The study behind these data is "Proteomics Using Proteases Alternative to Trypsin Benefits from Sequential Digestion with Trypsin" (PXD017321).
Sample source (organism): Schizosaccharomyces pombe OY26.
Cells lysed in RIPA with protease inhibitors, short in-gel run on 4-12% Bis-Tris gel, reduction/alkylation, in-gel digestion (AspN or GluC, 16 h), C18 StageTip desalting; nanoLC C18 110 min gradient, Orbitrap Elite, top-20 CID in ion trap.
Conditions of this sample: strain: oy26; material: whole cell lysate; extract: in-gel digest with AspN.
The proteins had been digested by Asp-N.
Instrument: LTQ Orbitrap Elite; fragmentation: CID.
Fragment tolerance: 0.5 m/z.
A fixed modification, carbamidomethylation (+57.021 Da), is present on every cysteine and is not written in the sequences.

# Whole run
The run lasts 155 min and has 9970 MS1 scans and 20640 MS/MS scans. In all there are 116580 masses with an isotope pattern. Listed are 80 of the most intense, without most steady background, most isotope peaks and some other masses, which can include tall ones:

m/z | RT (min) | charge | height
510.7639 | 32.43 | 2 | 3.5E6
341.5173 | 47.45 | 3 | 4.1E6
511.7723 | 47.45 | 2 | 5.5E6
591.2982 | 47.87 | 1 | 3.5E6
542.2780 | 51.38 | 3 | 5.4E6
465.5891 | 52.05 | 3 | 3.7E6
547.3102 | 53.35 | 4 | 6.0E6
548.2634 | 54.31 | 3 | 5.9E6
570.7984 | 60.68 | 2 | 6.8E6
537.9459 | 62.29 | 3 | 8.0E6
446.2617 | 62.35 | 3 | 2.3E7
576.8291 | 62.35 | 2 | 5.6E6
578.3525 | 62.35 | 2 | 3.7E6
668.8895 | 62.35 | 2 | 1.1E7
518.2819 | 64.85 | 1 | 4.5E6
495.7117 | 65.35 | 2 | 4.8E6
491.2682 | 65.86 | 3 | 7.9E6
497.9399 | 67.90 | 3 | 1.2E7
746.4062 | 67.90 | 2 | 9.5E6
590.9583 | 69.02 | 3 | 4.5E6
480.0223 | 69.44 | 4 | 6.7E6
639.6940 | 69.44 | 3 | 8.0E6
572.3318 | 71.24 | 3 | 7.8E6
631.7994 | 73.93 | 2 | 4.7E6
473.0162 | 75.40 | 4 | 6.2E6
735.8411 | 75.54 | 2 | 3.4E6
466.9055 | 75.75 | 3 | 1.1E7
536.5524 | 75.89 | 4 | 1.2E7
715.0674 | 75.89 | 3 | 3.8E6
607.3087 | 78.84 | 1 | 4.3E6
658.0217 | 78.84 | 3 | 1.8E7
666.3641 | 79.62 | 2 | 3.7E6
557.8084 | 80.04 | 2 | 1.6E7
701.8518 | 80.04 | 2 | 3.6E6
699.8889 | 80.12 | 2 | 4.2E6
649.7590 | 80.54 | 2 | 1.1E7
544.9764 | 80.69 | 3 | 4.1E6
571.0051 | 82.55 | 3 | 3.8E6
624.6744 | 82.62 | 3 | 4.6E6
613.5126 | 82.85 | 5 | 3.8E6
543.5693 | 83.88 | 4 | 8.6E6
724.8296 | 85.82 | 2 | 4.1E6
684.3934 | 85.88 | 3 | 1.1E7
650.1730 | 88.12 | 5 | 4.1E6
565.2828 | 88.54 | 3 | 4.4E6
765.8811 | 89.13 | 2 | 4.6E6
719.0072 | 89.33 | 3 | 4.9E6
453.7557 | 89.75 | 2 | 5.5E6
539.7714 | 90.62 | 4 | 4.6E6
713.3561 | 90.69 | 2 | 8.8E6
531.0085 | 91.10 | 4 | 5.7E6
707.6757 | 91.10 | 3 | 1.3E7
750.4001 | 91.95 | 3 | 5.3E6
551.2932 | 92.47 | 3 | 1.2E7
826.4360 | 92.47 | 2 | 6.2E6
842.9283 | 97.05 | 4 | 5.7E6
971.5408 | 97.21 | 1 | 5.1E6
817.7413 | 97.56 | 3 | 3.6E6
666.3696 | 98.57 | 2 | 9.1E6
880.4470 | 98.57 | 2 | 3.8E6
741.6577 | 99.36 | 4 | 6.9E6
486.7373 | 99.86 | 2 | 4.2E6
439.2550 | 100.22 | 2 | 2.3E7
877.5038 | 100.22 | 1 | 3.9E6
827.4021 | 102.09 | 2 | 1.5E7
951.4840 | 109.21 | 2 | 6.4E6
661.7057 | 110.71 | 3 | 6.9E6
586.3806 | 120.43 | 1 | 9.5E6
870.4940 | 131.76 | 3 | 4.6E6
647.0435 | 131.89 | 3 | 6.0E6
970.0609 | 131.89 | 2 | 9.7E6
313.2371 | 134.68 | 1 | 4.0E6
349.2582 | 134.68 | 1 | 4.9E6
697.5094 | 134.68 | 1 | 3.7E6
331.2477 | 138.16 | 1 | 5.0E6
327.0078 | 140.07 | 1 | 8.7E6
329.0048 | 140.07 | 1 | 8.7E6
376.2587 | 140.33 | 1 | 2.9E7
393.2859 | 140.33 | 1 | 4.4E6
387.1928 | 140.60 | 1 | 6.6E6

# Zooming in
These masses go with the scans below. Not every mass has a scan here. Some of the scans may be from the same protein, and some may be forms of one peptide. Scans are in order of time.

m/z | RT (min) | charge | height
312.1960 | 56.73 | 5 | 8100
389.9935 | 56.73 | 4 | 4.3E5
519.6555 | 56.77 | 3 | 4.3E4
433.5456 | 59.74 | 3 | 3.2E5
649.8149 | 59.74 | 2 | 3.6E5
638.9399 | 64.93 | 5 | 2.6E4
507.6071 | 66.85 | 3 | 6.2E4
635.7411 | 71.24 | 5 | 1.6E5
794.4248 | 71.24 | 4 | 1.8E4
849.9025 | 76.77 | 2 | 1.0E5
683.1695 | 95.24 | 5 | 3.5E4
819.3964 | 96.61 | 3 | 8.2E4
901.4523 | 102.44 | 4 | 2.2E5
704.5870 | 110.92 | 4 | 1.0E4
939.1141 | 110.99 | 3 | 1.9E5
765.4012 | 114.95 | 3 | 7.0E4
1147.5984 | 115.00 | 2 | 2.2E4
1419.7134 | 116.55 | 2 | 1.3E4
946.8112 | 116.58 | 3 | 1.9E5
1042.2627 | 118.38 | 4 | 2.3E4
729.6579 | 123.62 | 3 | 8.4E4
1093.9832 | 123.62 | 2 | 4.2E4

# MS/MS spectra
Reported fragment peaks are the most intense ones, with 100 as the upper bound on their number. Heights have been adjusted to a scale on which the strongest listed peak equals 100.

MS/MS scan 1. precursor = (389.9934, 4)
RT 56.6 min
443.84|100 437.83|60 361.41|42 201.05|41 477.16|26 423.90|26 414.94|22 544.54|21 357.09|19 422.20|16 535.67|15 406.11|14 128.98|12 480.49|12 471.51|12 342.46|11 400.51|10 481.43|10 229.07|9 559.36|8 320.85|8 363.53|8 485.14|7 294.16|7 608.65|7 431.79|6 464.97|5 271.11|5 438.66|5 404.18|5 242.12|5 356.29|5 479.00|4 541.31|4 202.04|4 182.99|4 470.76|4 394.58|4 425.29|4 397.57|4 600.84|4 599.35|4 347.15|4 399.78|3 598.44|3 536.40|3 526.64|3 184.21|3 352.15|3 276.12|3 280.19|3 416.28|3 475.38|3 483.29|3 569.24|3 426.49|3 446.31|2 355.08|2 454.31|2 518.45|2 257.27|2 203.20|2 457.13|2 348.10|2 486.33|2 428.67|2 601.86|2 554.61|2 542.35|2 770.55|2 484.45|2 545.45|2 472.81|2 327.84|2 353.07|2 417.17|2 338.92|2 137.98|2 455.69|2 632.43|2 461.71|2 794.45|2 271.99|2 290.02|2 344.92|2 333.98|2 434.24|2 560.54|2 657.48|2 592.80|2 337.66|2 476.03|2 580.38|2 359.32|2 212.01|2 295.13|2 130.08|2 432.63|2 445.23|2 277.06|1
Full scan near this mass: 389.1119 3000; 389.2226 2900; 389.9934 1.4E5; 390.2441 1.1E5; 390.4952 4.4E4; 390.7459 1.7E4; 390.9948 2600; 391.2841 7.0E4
Call: DLIKKISSIHKFK, 99%
Source protein: Saccharopine dehydrogenase [NADP(+), L-glutamate-forming] (lys9, O59711)
Peak labels: 201.05 [a_2], 229.07 [b_2], 294.16 [y_2], 406.11 [y_10^3], 414.94 [y_7-H2O^2], 422.20 [y_3], 423.90 [y_7^2], 480.49 [y_8^2], 541.31 [y_4-H2O], 544.54 [y_9^2], 559.36 [y_4], 560.54 [y_4 isotope], 598.44 [b_5]

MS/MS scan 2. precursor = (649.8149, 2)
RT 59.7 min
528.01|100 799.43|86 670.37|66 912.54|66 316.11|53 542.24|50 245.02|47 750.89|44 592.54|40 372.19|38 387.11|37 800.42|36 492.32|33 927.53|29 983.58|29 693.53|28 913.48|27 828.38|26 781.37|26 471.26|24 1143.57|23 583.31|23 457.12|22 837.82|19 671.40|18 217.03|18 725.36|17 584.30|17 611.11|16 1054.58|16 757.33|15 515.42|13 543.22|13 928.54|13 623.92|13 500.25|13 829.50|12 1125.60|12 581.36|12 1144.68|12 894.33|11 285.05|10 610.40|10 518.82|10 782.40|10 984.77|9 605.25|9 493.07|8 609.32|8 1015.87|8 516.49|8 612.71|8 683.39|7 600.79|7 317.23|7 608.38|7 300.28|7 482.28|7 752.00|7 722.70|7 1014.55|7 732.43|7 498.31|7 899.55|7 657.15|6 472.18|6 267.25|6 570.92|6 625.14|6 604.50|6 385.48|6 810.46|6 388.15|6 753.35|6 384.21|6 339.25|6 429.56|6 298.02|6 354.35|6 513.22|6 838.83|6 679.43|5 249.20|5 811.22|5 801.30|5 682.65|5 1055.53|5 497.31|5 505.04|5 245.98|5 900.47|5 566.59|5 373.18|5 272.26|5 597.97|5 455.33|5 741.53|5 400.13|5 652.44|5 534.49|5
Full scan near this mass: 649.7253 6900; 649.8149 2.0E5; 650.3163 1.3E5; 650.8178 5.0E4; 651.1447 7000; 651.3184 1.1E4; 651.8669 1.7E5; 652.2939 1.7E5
Call: DEAALEKAVSEH, 99%
Source protein: Saccharopine dehydrogenase [NADP(+), L-glutamate-forming] (lys9, O59711)
Peak labels: 217.03 [a_2], 245.02 [b_2], 285.05 [y_2], 316.11 [b_3], 372.19 [y_3], 373.18 [y_3 isotope], 387.11 [b_4], 388.15 [b_4 isotope], 471.26 [y_4], 482.28 [b_5-H2O], 492.32 [y_9^2], 500.25 [b_5], 528.01 [y_10^2], 542.24 [y_5], 543.22 [y_5 isotope], 592.54 [y_11^2], 652.44 [y_6-H2O], 670.37 [y_6], 671.40 [y_6 isotope], 757.33 [b_7], 781.37 [y_7-H2O], 799.43 [y_7], 800.42 [y_7 isotope], 810.46 [b_8-H2O], 828.38 [b_8], 829.50 [b_8 isotope], 899.55 [a_9], 912.54 [y_8], 913.48 [y_8 isotope], 927.53 [b_9], 928.54 [b_9 isotope], 983.58 [y_9], 984.77 [y_9 isotope], 1014.55 [b_10], 1054.58 [y_10], 1055.53 [y_10 isotope], 1125.60 [b_11-H2O], 1143.57 [b_11], 1144.68 [b_11 isotope]

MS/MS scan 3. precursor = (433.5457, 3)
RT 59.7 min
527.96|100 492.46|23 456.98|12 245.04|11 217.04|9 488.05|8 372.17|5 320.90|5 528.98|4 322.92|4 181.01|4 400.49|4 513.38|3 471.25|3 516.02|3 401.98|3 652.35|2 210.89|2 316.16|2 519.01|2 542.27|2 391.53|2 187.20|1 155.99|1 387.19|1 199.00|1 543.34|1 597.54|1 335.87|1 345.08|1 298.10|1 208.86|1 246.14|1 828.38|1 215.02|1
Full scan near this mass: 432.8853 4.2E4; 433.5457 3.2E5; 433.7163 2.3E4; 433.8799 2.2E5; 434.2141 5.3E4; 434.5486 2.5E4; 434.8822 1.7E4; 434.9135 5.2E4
Same neutral mass as scan 2, in a different charge state and at about the same time. The peaks in common include that scan's b_2, b_3, b_4, y_3, y_4, y_9^2 and y_10^2.
Call: DEAALEKAVSEH, 99%
Source protein: Saccharopine dehydrogenase [NADP(+), L-glutamate-forming] (lys9, O59711)
Peak labels: 217.04 [a_2], 245.04 [b_2], 316.16 [b_3], 372.17 [y_3], 387.19 [b_4], 400.49 [y_7^2], 456.98 [y_8^2], 471.25 [y_4], 492.46 [y_9^2], 527.96 [y_10^2], 652.35 [y_6-H2O]

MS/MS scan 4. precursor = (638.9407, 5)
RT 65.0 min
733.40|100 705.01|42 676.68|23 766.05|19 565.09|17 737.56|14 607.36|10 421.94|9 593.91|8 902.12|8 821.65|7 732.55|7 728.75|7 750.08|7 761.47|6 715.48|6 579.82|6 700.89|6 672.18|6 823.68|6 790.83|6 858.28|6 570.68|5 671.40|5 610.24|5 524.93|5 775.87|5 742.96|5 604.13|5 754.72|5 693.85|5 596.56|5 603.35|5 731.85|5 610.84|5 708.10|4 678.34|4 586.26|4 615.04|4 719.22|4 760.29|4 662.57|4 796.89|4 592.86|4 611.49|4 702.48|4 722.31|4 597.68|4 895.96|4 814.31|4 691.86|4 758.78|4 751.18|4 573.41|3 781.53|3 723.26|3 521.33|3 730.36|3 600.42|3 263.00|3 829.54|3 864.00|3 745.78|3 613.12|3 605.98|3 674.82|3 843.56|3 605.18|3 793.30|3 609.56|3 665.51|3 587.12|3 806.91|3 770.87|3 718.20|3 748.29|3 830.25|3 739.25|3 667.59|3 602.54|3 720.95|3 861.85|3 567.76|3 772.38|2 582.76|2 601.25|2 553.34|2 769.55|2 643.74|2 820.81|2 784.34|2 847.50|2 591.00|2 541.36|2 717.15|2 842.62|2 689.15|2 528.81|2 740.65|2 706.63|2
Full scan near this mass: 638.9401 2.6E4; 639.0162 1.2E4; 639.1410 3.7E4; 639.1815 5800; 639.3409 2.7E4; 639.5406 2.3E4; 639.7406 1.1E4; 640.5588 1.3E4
Call: DM(+15.99)LILQHKFEVETKEGKRQTRTCTLL, 90%
Source protein: Saccharopine dehydrogenase [NADP(+), L-glutamate-forming] (lys9, O59711)
Peak labels: 263.00 [b_2], 565.09 [y_14^3], 607.36 [y_5], 730.36 [b_6]

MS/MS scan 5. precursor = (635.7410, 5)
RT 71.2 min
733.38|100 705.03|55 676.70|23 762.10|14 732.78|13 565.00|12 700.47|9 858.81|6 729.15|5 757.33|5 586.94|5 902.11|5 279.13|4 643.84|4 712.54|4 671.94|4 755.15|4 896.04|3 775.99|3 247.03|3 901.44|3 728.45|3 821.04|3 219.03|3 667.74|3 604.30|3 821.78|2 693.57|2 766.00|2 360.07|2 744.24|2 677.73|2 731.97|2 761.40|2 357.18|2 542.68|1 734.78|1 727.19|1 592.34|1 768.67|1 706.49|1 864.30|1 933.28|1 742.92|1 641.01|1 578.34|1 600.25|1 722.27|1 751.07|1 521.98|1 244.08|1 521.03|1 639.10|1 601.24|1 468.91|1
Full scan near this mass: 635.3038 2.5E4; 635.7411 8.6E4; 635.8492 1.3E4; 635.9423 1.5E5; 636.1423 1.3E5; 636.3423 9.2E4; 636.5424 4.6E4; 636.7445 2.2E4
Call: DMLILQHKFEVETKEGKRQTRTCTLL, 98%
Source protein: Saccharopine dehydrogenase [NADP(+), L-glutamate-forming] (lys9, O59711)
Peak labels: 219.03 [a_2], 247.03 [b_2], 360.07 [b_3], 565.00 [y_14^3], 676.70 [b_17^3], 732.78 [y_18^3]

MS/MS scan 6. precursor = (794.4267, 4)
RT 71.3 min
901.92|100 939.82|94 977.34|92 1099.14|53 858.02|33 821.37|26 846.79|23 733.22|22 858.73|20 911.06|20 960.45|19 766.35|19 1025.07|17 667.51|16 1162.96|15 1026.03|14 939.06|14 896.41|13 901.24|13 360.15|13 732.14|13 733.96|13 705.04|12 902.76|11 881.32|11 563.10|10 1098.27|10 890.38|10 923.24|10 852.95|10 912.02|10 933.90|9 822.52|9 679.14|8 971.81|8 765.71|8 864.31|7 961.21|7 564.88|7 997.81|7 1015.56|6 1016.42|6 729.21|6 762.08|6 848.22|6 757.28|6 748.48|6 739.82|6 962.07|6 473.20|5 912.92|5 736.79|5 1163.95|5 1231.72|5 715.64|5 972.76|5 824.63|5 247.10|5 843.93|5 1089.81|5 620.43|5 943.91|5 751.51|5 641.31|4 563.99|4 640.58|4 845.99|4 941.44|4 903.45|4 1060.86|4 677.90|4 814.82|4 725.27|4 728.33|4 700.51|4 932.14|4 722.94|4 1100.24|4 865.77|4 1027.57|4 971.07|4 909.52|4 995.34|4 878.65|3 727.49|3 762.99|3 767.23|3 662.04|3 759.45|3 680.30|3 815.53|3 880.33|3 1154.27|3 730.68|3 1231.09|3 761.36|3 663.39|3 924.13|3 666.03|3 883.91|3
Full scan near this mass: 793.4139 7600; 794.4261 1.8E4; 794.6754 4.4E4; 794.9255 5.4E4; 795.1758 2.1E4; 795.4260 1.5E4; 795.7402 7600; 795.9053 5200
Call: DMLILQHKFEVETKEGKRQTRTCTLL, 99%
Source protein: Saccharopine dehydrogenase [NADP(+), L-glutamate-forming] (lys9, O59711)
Peak labels: 247.10 [b_2], 360.15 [b_3], 473.20 [b_4], 667.51 [y_11^2], 732.14 [y_12^2], 821.37 [y_20^3], 846.79 [y_14^2], 858.02 [y_21-H2O^3], 901.92 [y_22^3 or y_15-H2O^2], 911.06 [y_15^2], 960.45 [y_16^2], 1025.07 [y_17^2], 1162.96 [y_19^2]

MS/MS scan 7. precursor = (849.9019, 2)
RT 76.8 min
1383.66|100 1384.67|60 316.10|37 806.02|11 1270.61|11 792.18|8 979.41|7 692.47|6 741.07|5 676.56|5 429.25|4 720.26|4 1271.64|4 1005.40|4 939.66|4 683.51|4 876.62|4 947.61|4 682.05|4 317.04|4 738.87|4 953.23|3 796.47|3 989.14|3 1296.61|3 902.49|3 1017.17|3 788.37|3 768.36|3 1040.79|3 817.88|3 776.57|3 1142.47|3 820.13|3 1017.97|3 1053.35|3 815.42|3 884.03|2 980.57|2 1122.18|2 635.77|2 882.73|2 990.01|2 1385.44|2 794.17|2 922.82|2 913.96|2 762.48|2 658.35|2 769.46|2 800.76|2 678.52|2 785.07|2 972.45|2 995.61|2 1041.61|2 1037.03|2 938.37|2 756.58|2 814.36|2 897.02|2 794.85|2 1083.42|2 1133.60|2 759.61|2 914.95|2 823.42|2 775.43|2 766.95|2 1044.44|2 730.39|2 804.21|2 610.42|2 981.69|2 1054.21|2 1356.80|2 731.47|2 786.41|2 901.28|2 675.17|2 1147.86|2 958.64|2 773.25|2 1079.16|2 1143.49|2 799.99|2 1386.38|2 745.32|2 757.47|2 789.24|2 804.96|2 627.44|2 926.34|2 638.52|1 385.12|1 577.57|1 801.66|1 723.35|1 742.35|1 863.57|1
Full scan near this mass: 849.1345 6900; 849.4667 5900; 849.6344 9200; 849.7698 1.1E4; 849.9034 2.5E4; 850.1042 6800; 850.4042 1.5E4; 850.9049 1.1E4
Call: DSTVYQERYQIPEA, 99%
Source protein: Saccharopine dehydrogenase [NADP(+), L-glutamate-forming] (lys9, O59711)
Peak labels: 316.10 [y_3], 429.25 [y_4], 720.26 [y_6], 792.18 [y_13^2], 979.41 [b_8], 980.57 [b_8 isotope], 1005.40 [y_8], 1142.47 [b_9], 1143.49 [b_9 isotope], 1270.61 [b_10], 1271.64 [b_10 isotope], 1296.61 [y_10], 1383.66 [b_11], 1384.67 [b_11 isotope]

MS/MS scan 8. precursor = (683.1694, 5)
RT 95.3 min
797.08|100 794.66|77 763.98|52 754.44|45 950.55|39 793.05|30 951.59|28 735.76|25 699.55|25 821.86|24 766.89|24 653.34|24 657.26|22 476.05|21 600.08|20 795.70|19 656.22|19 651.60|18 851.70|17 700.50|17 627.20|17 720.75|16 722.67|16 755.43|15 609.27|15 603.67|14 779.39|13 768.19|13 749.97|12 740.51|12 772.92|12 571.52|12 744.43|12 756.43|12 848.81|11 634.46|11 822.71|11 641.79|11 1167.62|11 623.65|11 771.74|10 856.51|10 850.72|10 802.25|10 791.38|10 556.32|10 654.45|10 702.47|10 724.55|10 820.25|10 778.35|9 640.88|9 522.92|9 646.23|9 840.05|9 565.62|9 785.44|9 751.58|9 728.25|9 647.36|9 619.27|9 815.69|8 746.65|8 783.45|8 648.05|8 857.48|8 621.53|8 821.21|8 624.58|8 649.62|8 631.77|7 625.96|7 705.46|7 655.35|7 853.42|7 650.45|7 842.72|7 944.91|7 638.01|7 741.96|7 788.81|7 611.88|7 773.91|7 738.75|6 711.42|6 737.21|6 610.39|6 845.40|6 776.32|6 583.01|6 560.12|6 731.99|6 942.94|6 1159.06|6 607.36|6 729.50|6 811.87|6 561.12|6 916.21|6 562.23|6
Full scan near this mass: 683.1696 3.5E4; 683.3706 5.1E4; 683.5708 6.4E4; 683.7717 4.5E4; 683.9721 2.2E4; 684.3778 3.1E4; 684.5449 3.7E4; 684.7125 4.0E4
Call: DEDDKKRILNGLKWLGMFSSKPVTPRGNPL, 99%
Source protein: Saccharopine dehydrogenase [NADP(+), L-glutamate-forming] (lys9, O59711)
Peak labels: 556.32 [y_5], 653.34 [y_6], 654.45 [y_6 isotope], 699.55 [b_12^2], 754.44 [y_7], 755.43 [y_7 isotope], 794.66 [y_15^2], 853.42 [y_8], 856.51 [b_14^2], 950.55 [y_9], 951.59 [y_9 isotope], 1167.62 [b_20^2]

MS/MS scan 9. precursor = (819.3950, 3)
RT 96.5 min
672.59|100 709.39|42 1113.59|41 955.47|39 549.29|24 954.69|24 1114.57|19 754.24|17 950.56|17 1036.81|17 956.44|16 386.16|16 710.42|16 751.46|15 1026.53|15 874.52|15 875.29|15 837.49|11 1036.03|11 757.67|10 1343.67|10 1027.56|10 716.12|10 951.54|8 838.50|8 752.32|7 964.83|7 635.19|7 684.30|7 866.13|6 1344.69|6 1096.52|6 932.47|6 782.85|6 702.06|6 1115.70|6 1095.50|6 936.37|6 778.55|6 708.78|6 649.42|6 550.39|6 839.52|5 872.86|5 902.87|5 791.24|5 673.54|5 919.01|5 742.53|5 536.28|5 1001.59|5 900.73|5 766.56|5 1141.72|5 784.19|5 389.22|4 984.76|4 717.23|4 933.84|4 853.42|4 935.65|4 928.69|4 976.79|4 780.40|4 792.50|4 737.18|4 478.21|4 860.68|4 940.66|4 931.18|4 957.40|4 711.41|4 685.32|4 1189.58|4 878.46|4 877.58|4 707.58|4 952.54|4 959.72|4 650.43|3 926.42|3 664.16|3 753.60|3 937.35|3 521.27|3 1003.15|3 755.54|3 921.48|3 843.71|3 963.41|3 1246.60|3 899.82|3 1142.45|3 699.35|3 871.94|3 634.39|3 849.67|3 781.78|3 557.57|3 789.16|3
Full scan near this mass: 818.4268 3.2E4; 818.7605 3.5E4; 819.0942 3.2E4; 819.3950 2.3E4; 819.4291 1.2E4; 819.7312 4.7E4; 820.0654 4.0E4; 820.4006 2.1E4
Call: ETAKPYFIYPGYAFVCYPNR, 99%
Source protein: Saccharopine dehydrogenase [NADP(+), L-glutamate-forming] (lys9, O59711)
Peak labels: 386.16 [y_3], 549.29 [y_4], 550.39 [y_4 isotope], 634.39 [b_11^2], 672.59 [y_11^2], 709.39 [y_5], 710.42 [y_5 isotope], 716.12 [b_12^2], 751.46 [b_13^2], 754.24 [y_12^2], 837.49 [b_7], 838.50 [b_7 isotope], 874.52 [b_15^2], 950.56 [b_8], 951.54 [b_8 isotope], 954.69 [b_16^2], 955.47 [y_7], 956.44 [y_7 isotope], 1026.53 [y_8], 1027.56 [y_8 isotope], 1036.03 [b_17^2], 1113.59 [b_9 or y_18^2], 1189.58 [y_9], 1246.60 [y_10], 1343.67 [y_11], 1344.69 [y_11 isotope]

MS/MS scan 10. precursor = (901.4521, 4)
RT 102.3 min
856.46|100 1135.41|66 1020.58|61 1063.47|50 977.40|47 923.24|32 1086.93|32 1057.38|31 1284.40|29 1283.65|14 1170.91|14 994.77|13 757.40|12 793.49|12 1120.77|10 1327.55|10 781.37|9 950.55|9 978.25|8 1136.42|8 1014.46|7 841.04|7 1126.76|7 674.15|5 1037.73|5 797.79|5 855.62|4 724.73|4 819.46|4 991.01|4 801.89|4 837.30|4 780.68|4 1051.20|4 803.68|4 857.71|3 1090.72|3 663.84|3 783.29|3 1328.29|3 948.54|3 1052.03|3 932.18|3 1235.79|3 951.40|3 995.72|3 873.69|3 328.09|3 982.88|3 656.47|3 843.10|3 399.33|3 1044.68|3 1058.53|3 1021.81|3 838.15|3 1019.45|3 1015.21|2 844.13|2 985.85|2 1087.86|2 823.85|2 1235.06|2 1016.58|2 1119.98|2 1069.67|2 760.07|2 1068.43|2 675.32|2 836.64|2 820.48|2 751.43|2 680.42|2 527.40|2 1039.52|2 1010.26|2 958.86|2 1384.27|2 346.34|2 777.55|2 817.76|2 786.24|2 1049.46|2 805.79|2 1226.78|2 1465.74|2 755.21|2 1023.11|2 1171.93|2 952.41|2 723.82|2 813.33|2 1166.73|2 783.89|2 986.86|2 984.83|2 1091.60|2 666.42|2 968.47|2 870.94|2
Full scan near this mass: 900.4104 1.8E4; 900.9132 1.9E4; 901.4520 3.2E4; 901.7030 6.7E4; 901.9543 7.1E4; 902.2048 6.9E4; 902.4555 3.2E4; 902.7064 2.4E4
Call: DETAQEYLSPEAPALPWKEVTARVIKAESSSEA, 99%
Source protein: Saccharopine dehydrogenase [NADP(+), L-glutamate-forming] (lys9, O59711)
Peak labels: 399.33 [b_4-H2O], 680.42 [y_7], 757.40 [y_21^3], 819.46 [b_7-H2O], 820.48 [b_7-H2O isotope], 837.30 [b_7], 856.46 [y_24^3], 923.24 [y_26^3], 950.55 [b_8], 951.40 [b_8 isotope], 977.40 [y_27^3], 994.77 [y_18^2], 1020.58 [y_10], 1051.20 [y_19^2], 1086.93 [y_20^2 or y_30^3], 1135.41 [y_21^2], 1170.91 [y_22^2], 1327.55 [y_25^2]

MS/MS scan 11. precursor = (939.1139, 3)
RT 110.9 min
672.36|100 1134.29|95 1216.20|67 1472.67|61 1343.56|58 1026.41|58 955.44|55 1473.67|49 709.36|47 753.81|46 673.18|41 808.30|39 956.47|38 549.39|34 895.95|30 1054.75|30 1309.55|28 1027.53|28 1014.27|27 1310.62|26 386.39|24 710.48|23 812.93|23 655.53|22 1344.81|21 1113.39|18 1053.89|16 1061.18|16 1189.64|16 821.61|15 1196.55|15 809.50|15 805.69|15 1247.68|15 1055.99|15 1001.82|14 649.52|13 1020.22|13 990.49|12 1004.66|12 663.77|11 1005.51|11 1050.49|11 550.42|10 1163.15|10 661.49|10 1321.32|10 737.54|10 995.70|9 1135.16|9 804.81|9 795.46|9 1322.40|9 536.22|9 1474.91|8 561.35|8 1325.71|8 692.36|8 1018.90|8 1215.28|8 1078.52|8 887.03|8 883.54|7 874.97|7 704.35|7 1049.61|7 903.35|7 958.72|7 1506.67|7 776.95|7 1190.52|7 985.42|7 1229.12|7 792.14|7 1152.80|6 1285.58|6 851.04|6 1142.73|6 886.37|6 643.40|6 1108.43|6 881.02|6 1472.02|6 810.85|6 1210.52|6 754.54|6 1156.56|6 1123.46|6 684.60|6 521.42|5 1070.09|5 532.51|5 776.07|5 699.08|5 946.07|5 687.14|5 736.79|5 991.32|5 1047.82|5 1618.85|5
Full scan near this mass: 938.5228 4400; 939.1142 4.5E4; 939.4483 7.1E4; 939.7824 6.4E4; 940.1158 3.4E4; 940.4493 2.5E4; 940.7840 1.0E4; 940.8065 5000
Compared with scan 9, this peptide measures about 359.16 Da heavier. Shared peaks include scan 9's y_4, y_5, y_7, y_8, y_9, y_11, y_11^2 and y_12^2. Moved by the same mass, divided by the ion's charge: scan 9's b_7 to 1196.55 (b_10 here), b_8 to 1309.55 (b_11 here), b_15^2 to 1053.89 (b_18^2 here), b_16^2 to 1134.29 (b_19^2 here).
Call: DLMETAKPYFIYPGYAFVCYPNR, 99%
Source protein: Saccharopine dehydrogenase [NADP(+), L-glutamate-forming] (lys9, O59711)
Peak labels: 549.39 [y_4], 550.42 [y_4 isotope], 655.53 [b_11^2], 672.36 [y_11^2], 709.36 [y_5], 710.48 [y_5 isotope], 736.79 [b_12^2], 753.81 [y_12^2], 804.81 [b_14-H2O^2], 808.30 [y_6], 809.50 [y_6 isotope], 886.37 [b_8], 955.44 [y_7], 956.47 [y_7 isotope], 1004.66 [b_17^2], 1014.27 [y_16^2], 1026.41 [y_8], 1027.53 [y_8 isotope], 1049.61 [b_9], 1053.89 [b_18^2], 1113.39 [y_18^2], 1134.29 [b_19^2], 1189.64 [y_9], 1190.52 [y_9 isotope], 1196.55 [b_10], 1309.55 [b_11], 1310.62 [b_11 isotope], 1321.32 [b_22^2], 1343.56 [y_11], 1472.67 [b_12], 1473.67 [b_12 isotope], 1506.67 [y_12]

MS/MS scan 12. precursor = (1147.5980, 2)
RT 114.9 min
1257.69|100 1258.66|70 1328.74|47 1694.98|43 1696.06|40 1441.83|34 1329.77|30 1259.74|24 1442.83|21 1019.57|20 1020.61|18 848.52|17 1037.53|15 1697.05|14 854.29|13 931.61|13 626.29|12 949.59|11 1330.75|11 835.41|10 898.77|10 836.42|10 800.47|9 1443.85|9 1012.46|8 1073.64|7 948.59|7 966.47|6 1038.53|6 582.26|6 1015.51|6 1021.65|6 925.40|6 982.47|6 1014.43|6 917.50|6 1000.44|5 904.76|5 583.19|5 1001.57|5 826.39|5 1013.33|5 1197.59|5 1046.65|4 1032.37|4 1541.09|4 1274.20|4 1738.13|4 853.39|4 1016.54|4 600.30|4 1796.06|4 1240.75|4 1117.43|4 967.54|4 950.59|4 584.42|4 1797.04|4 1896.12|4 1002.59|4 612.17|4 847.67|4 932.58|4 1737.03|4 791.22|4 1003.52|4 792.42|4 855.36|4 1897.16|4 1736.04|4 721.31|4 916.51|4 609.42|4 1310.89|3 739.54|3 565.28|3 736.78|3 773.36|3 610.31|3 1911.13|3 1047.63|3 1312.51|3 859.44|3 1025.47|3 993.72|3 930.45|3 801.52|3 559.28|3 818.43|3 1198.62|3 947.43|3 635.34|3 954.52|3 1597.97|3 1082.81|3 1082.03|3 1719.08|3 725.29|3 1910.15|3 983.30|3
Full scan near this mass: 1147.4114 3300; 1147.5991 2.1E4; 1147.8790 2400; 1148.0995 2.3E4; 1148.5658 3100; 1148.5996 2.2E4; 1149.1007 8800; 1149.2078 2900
Call: DGVINTPGVLAPNDMKLCGPLI, 99%
Source protein: Saccharopine dehydrogenase [NADP(+), L-glutamate-forming] (lys9, O59711)
Peak labels: 559.28 [y_5], 582.26 [b_6-H2O], 600.30 [b_6], 800.47 [y_7], 801.52 [y_7 isotope], 835.41 [b_9-H2O], 898.77 [y_17^2], 931.61 [y_8], 932.58 [y_8 isotope], 948.59 [b_10-H2O], 949.59 [b_10-NH3], 950.59 [b_10-NH3 isotope], 1019.57 [b_11-H2O], 1037.53 [b_11], 1038.53 [b_11 isotope], 1046.65 [y_9], 1047.63 [y_9 isotope], 1240.75 [y_11-NH3], 1257.69 [y_11], 1258.66 [y_11 isotope], 1328.74 [y_12], 1329.77 [y_12 isotope], 1441.83 [y_13], 1442.83 [y_13 isotope], 1597.97 [y_15], 1694.98 [y_16], 1696.06 [y_16 isotope], 1736.04 [b_17], 1737.03 [b_17 isotope], 1796.06 [y_17], 1797.04 [y_17 isotope], 1896.12 [b_18], 1897.16 [b_18 isotope], 1910.15 [y_18], 1911.13 [y_18 isotope]

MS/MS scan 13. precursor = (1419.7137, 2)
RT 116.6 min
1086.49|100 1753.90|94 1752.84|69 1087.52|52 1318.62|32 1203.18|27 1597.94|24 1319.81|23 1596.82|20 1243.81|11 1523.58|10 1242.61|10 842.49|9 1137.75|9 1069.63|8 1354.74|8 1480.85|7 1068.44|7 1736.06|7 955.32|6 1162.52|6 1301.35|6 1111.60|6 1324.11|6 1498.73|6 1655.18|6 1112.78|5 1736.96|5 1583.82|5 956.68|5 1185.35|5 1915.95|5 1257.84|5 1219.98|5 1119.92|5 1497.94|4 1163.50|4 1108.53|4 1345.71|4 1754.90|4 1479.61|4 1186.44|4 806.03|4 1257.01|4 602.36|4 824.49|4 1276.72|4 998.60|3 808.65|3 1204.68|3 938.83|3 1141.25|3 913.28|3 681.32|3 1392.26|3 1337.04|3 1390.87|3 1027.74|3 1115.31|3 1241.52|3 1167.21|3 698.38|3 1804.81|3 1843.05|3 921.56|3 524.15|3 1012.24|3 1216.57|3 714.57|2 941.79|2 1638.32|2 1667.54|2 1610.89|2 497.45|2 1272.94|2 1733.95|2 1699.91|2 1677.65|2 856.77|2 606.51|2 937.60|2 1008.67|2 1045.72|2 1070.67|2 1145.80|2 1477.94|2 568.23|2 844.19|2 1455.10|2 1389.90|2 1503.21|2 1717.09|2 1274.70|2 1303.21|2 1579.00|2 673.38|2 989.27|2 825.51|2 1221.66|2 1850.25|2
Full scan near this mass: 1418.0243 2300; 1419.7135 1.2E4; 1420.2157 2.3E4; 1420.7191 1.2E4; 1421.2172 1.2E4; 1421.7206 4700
Call: DYGVPNGYTSMAKLVGVPCGVATQQIL, 90%
Source protein: Saccharopine dehydrogenase [NADP(+), L-glutamate-forming] (lys9, O59711)
Peak labels: 602.36 [y_5], 673.38 [y_6], 1069.63 [y_10-NH3], 1070.67 [y_10-NH3 isotope], 1086.49 [y_10], 1087.52 [y_10 isotope], 1185.35 [b_11], 1186.44 [b_11 isotope], 1242.61 [y_12], 1479.61 [b_14-H2O], 1596.82 [b_15], 1597.94 [b_15 isotope], 1752.84 [b_17]

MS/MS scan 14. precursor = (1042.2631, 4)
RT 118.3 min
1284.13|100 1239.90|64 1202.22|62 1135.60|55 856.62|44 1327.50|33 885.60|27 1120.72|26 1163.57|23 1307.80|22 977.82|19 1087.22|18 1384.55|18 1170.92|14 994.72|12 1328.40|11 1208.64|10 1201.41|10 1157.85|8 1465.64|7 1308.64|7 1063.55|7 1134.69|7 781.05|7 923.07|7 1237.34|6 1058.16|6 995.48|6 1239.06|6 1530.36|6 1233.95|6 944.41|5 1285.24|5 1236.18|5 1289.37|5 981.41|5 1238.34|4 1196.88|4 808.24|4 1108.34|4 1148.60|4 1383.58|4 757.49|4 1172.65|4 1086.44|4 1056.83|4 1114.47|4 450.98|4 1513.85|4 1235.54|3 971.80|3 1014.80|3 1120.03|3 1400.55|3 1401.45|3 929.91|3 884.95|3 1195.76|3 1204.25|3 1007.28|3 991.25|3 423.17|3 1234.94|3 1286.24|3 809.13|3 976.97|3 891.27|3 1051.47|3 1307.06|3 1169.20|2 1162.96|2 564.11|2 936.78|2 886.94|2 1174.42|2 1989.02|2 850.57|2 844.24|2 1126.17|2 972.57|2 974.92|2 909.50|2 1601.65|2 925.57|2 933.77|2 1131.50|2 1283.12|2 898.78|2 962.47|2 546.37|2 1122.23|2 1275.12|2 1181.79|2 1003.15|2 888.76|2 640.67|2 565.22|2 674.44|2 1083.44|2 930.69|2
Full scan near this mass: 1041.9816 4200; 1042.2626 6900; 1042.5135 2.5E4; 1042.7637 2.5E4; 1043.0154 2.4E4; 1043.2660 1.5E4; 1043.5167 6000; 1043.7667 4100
Relative to scan 10, the neutral mass is about 563.24 Da heavier. Recurring here: scan 10's y_18^2, y_21^2, y_22^2, y_24^3 and y_25^2. Moved by the same mass: that scan's b_7 to 1400.55 (b_12 here), b_8 to 1513.85 (b_13 here).
Call: DMGFLDETAQEYLSPEAPALPWKEVTARVIKAESSSEA, 99%
Source protein: Saccharopine dehydrogenase [NADP(+), L-glutamate-forming] (lys9, O59711)
Peak labels: 564.11 [b_5], 856.62 [y_24^3], 885.60 [y_25^3], 909.50 [b_8], 962.47 [b_9-H2O], 994.72 [y_18^2], 1108.34 [b_10], 1120.72 [y_31^3 or b_30^3], 1135.60 [y_21^2], 1163.57 [y_32^3], 1170.92 [y_22^2], 1284.13 [y_24^2], 1307.80 [y_36^3], 1327.50 [y_25^2], 1400.55 [b_12], 1401.45 [b_12 isotope], 1513.85 [b_13]

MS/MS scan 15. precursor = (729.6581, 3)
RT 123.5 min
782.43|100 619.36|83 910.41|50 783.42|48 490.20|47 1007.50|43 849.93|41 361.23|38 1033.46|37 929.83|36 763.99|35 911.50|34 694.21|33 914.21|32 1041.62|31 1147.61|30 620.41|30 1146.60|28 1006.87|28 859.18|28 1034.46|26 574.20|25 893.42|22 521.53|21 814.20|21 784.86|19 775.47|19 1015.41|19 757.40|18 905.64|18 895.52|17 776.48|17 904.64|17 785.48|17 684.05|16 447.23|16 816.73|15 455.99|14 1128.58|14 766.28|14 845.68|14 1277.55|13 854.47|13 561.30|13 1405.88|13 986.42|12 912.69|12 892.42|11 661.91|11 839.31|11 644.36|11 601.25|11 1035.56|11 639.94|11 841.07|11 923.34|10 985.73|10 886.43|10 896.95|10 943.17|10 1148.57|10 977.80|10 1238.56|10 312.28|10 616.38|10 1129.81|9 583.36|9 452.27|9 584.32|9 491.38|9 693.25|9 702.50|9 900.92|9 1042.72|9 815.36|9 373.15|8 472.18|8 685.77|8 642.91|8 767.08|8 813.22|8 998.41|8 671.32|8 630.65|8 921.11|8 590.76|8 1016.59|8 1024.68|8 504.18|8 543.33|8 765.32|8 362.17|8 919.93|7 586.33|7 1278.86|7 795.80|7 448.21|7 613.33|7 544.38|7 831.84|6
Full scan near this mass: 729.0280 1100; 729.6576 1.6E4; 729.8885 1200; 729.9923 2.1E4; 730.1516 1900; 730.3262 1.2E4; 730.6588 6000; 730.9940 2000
Call: DTLCATLEELMQYEEGER, 99%
Source protein: Saccharopine dehydrogenase [NADP(+), L-glutamate-forming] (lys9, O59711)
Peak labels: 361.23 [y_3], 362.17 [y_3 isotope], 472.18 [b_4-H2O or y_4-H2O], 490.20 [b_4 or y_4], 543.33 [b_5-H2O], 561.30 [b_5], 619.36 [y_5], 620.41 [y_5 isotope], 644.36 [b_6-H2O], 757.40 [b_7-H2O], 765.32 [y_6-NH3], 775.47 [b_7], 782.43 [y_6], 783.42 [y_6 isotope], 784.86 [b_13^2], 814.20 [y_13^2], 886.43 [b_8-H2O], 892.42 [y_7-H2O], 893.42 [y_7-NH3], 910.41 [y_7], 911.50 [y_7 isotope], 914.21 [b_15^2], 929.83 [y_15^2], 1006.87 [b_17^2], 1033.46 [b_9], 1034.46 [b_9 isotope], 1041.62 [y_8], 1042.72 [y_8 isotope], 1128.58 [b_10-H2O], 1146.60 [b_10], 1277.55 [b_11]

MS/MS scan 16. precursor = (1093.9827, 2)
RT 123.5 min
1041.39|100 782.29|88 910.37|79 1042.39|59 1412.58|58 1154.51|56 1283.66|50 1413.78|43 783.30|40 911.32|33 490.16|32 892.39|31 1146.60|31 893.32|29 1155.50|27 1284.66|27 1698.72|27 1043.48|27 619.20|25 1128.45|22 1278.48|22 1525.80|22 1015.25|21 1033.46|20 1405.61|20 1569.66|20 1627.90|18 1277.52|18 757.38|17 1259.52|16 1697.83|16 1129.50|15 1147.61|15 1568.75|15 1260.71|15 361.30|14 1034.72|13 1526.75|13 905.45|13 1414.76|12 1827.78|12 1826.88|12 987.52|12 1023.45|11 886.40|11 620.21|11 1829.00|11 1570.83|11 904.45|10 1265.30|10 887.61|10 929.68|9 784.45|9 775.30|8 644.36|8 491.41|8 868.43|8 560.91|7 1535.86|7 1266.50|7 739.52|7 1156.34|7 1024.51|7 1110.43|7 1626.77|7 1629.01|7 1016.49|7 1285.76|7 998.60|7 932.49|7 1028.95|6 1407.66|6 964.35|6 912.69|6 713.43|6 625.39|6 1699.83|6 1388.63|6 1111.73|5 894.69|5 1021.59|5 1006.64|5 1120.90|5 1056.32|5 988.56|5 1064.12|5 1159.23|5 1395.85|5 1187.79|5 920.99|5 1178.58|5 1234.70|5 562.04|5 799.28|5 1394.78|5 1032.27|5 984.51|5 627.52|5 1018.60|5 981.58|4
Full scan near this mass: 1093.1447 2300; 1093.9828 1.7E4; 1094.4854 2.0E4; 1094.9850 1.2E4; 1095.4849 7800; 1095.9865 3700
The same neutral mass as scan 15, in a different charge state and at about the same time. Shared peaks include that scan's b_10, b_11, y_3, y_5, y_6, y_7, y_8 and y_15^2.
Call: DTLCATLEELMQYEEGER, 99%
Source protein: Saccharopine dehydrogenase [NADP(+), L-glutamate-forming] (lys9, O59711)
Peak labels: 361.30 [y_3], 490.16 [y_4 or b_4], 619.20 [y_5], 620.21 [y_5 isotope], 644.36 [b_6-H2O], 757.38 [b_7-H2O], 775.30 [b_7], 782.29 [y_6], 783.30 [y_6 isotope], 886.40 [b_8-H2O], 892.39 [y_7-H2O], 904.45 [b_8], 910.37 [y_7], 911.32 [y_7 isotope], 929.68 [y_15^2], 1023.45 [y_8-H2O], 1024.51 [y_8-H2O isotope], 1033.46 [b_9], 1041.39 [y_8], 1042.39 [y_8 isotope], 1128.45 [b_10-H2O], 1129.50 [b_10-H2O isotope], 1146.60 [b_10], 1147.61 [b_10 isotope], 1154.51 [y_9], 1155.50 [y_9 isotope], 1259.52 [b_11-H2O], 1260.71 [b_11-H2O isotope], 1277.52 [b_11], 1283.66 [y_10], 1284.66 [y_10 isotope], 1388.63 [b_12-NH3], 1405.61 [b_12], 1412.58 [y_11], 1525.80 [y_12], 1526.75 [y_12 isotope], 1568.75 [b_13], 1626.77 [y_13], 1697.83 [y_14], 1826.88 [b_15], 1827.78 [b_15 isotope]

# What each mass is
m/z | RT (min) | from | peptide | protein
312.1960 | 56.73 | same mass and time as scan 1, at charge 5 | DLIKKISSIHKFK | lys9
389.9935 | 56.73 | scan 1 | DLIKKISSIHKFK | lys9
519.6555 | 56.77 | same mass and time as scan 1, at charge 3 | DLIKKISSIHKFK | lys9
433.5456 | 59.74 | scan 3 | DEAALEKAVSEH | lys9
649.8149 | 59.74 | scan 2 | DEAALEKAVSEH | lys9
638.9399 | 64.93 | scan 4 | DM(+15.99)LILQHKFEVETKEGKRQTRTCTLL | lys9
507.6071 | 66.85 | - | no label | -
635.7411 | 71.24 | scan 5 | DMLILQHKFEVETKEGKRQTRTCTLL | lys9
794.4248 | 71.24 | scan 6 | DMLILQHKFEVETKEGKRQTRTCTLL | lys9
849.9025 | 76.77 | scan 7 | DSTVYQERYQIPEA | lys9
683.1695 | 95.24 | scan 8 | DEDDKKRILNGLKWLGMFSSKPVTPRGNPL | lys9
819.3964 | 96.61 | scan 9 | ETAKPYFIYPGYAFVCYPNR | lys9
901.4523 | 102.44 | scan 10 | DETAQEYLSPEAPALPWKEVTARVIKAESSSEA | lys9
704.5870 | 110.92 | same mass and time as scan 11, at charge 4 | DLMETAKPYFIYPGYAFVCYPNR | lys9
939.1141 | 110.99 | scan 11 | DLMETAKPYFIYPGYAFVCYPNR | lys9
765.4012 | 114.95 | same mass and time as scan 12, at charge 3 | DGVINTPGVLAPNDMKLCGPLI | lys9
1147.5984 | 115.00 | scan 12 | DGVINTPGVLAPNDMKLCGPLI | lys9
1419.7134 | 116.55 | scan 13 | DYGVPNGYTSMAKLVGVPCGVATQQIL | lys9
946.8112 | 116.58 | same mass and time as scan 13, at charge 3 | DYGVPNGYTSMAKLVGVPCGVATQQIL | lys9
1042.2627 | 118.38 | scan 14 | DMGFLDETAQEYLSPEAPALPWKEVTARVIKAESSSEA | lys9
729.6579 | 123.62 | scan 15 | DTLCATLEELMQYEEGER | lys9
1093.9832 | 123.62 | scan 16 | DTLCATLEELMQYEEGER | lys9

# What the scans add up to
- Scans 1, 2, 3, 4, 5, 6, 7, 8, 9, 10, 11, 12, 13, 14, 15 and 16: 12 peptides of Saccharopine dehydrogenase [NADP(+), L-glutamate-forming] (lys9, O59711). These scans cover residues 57-68, 201-237 and 259-432 of its 450 residues.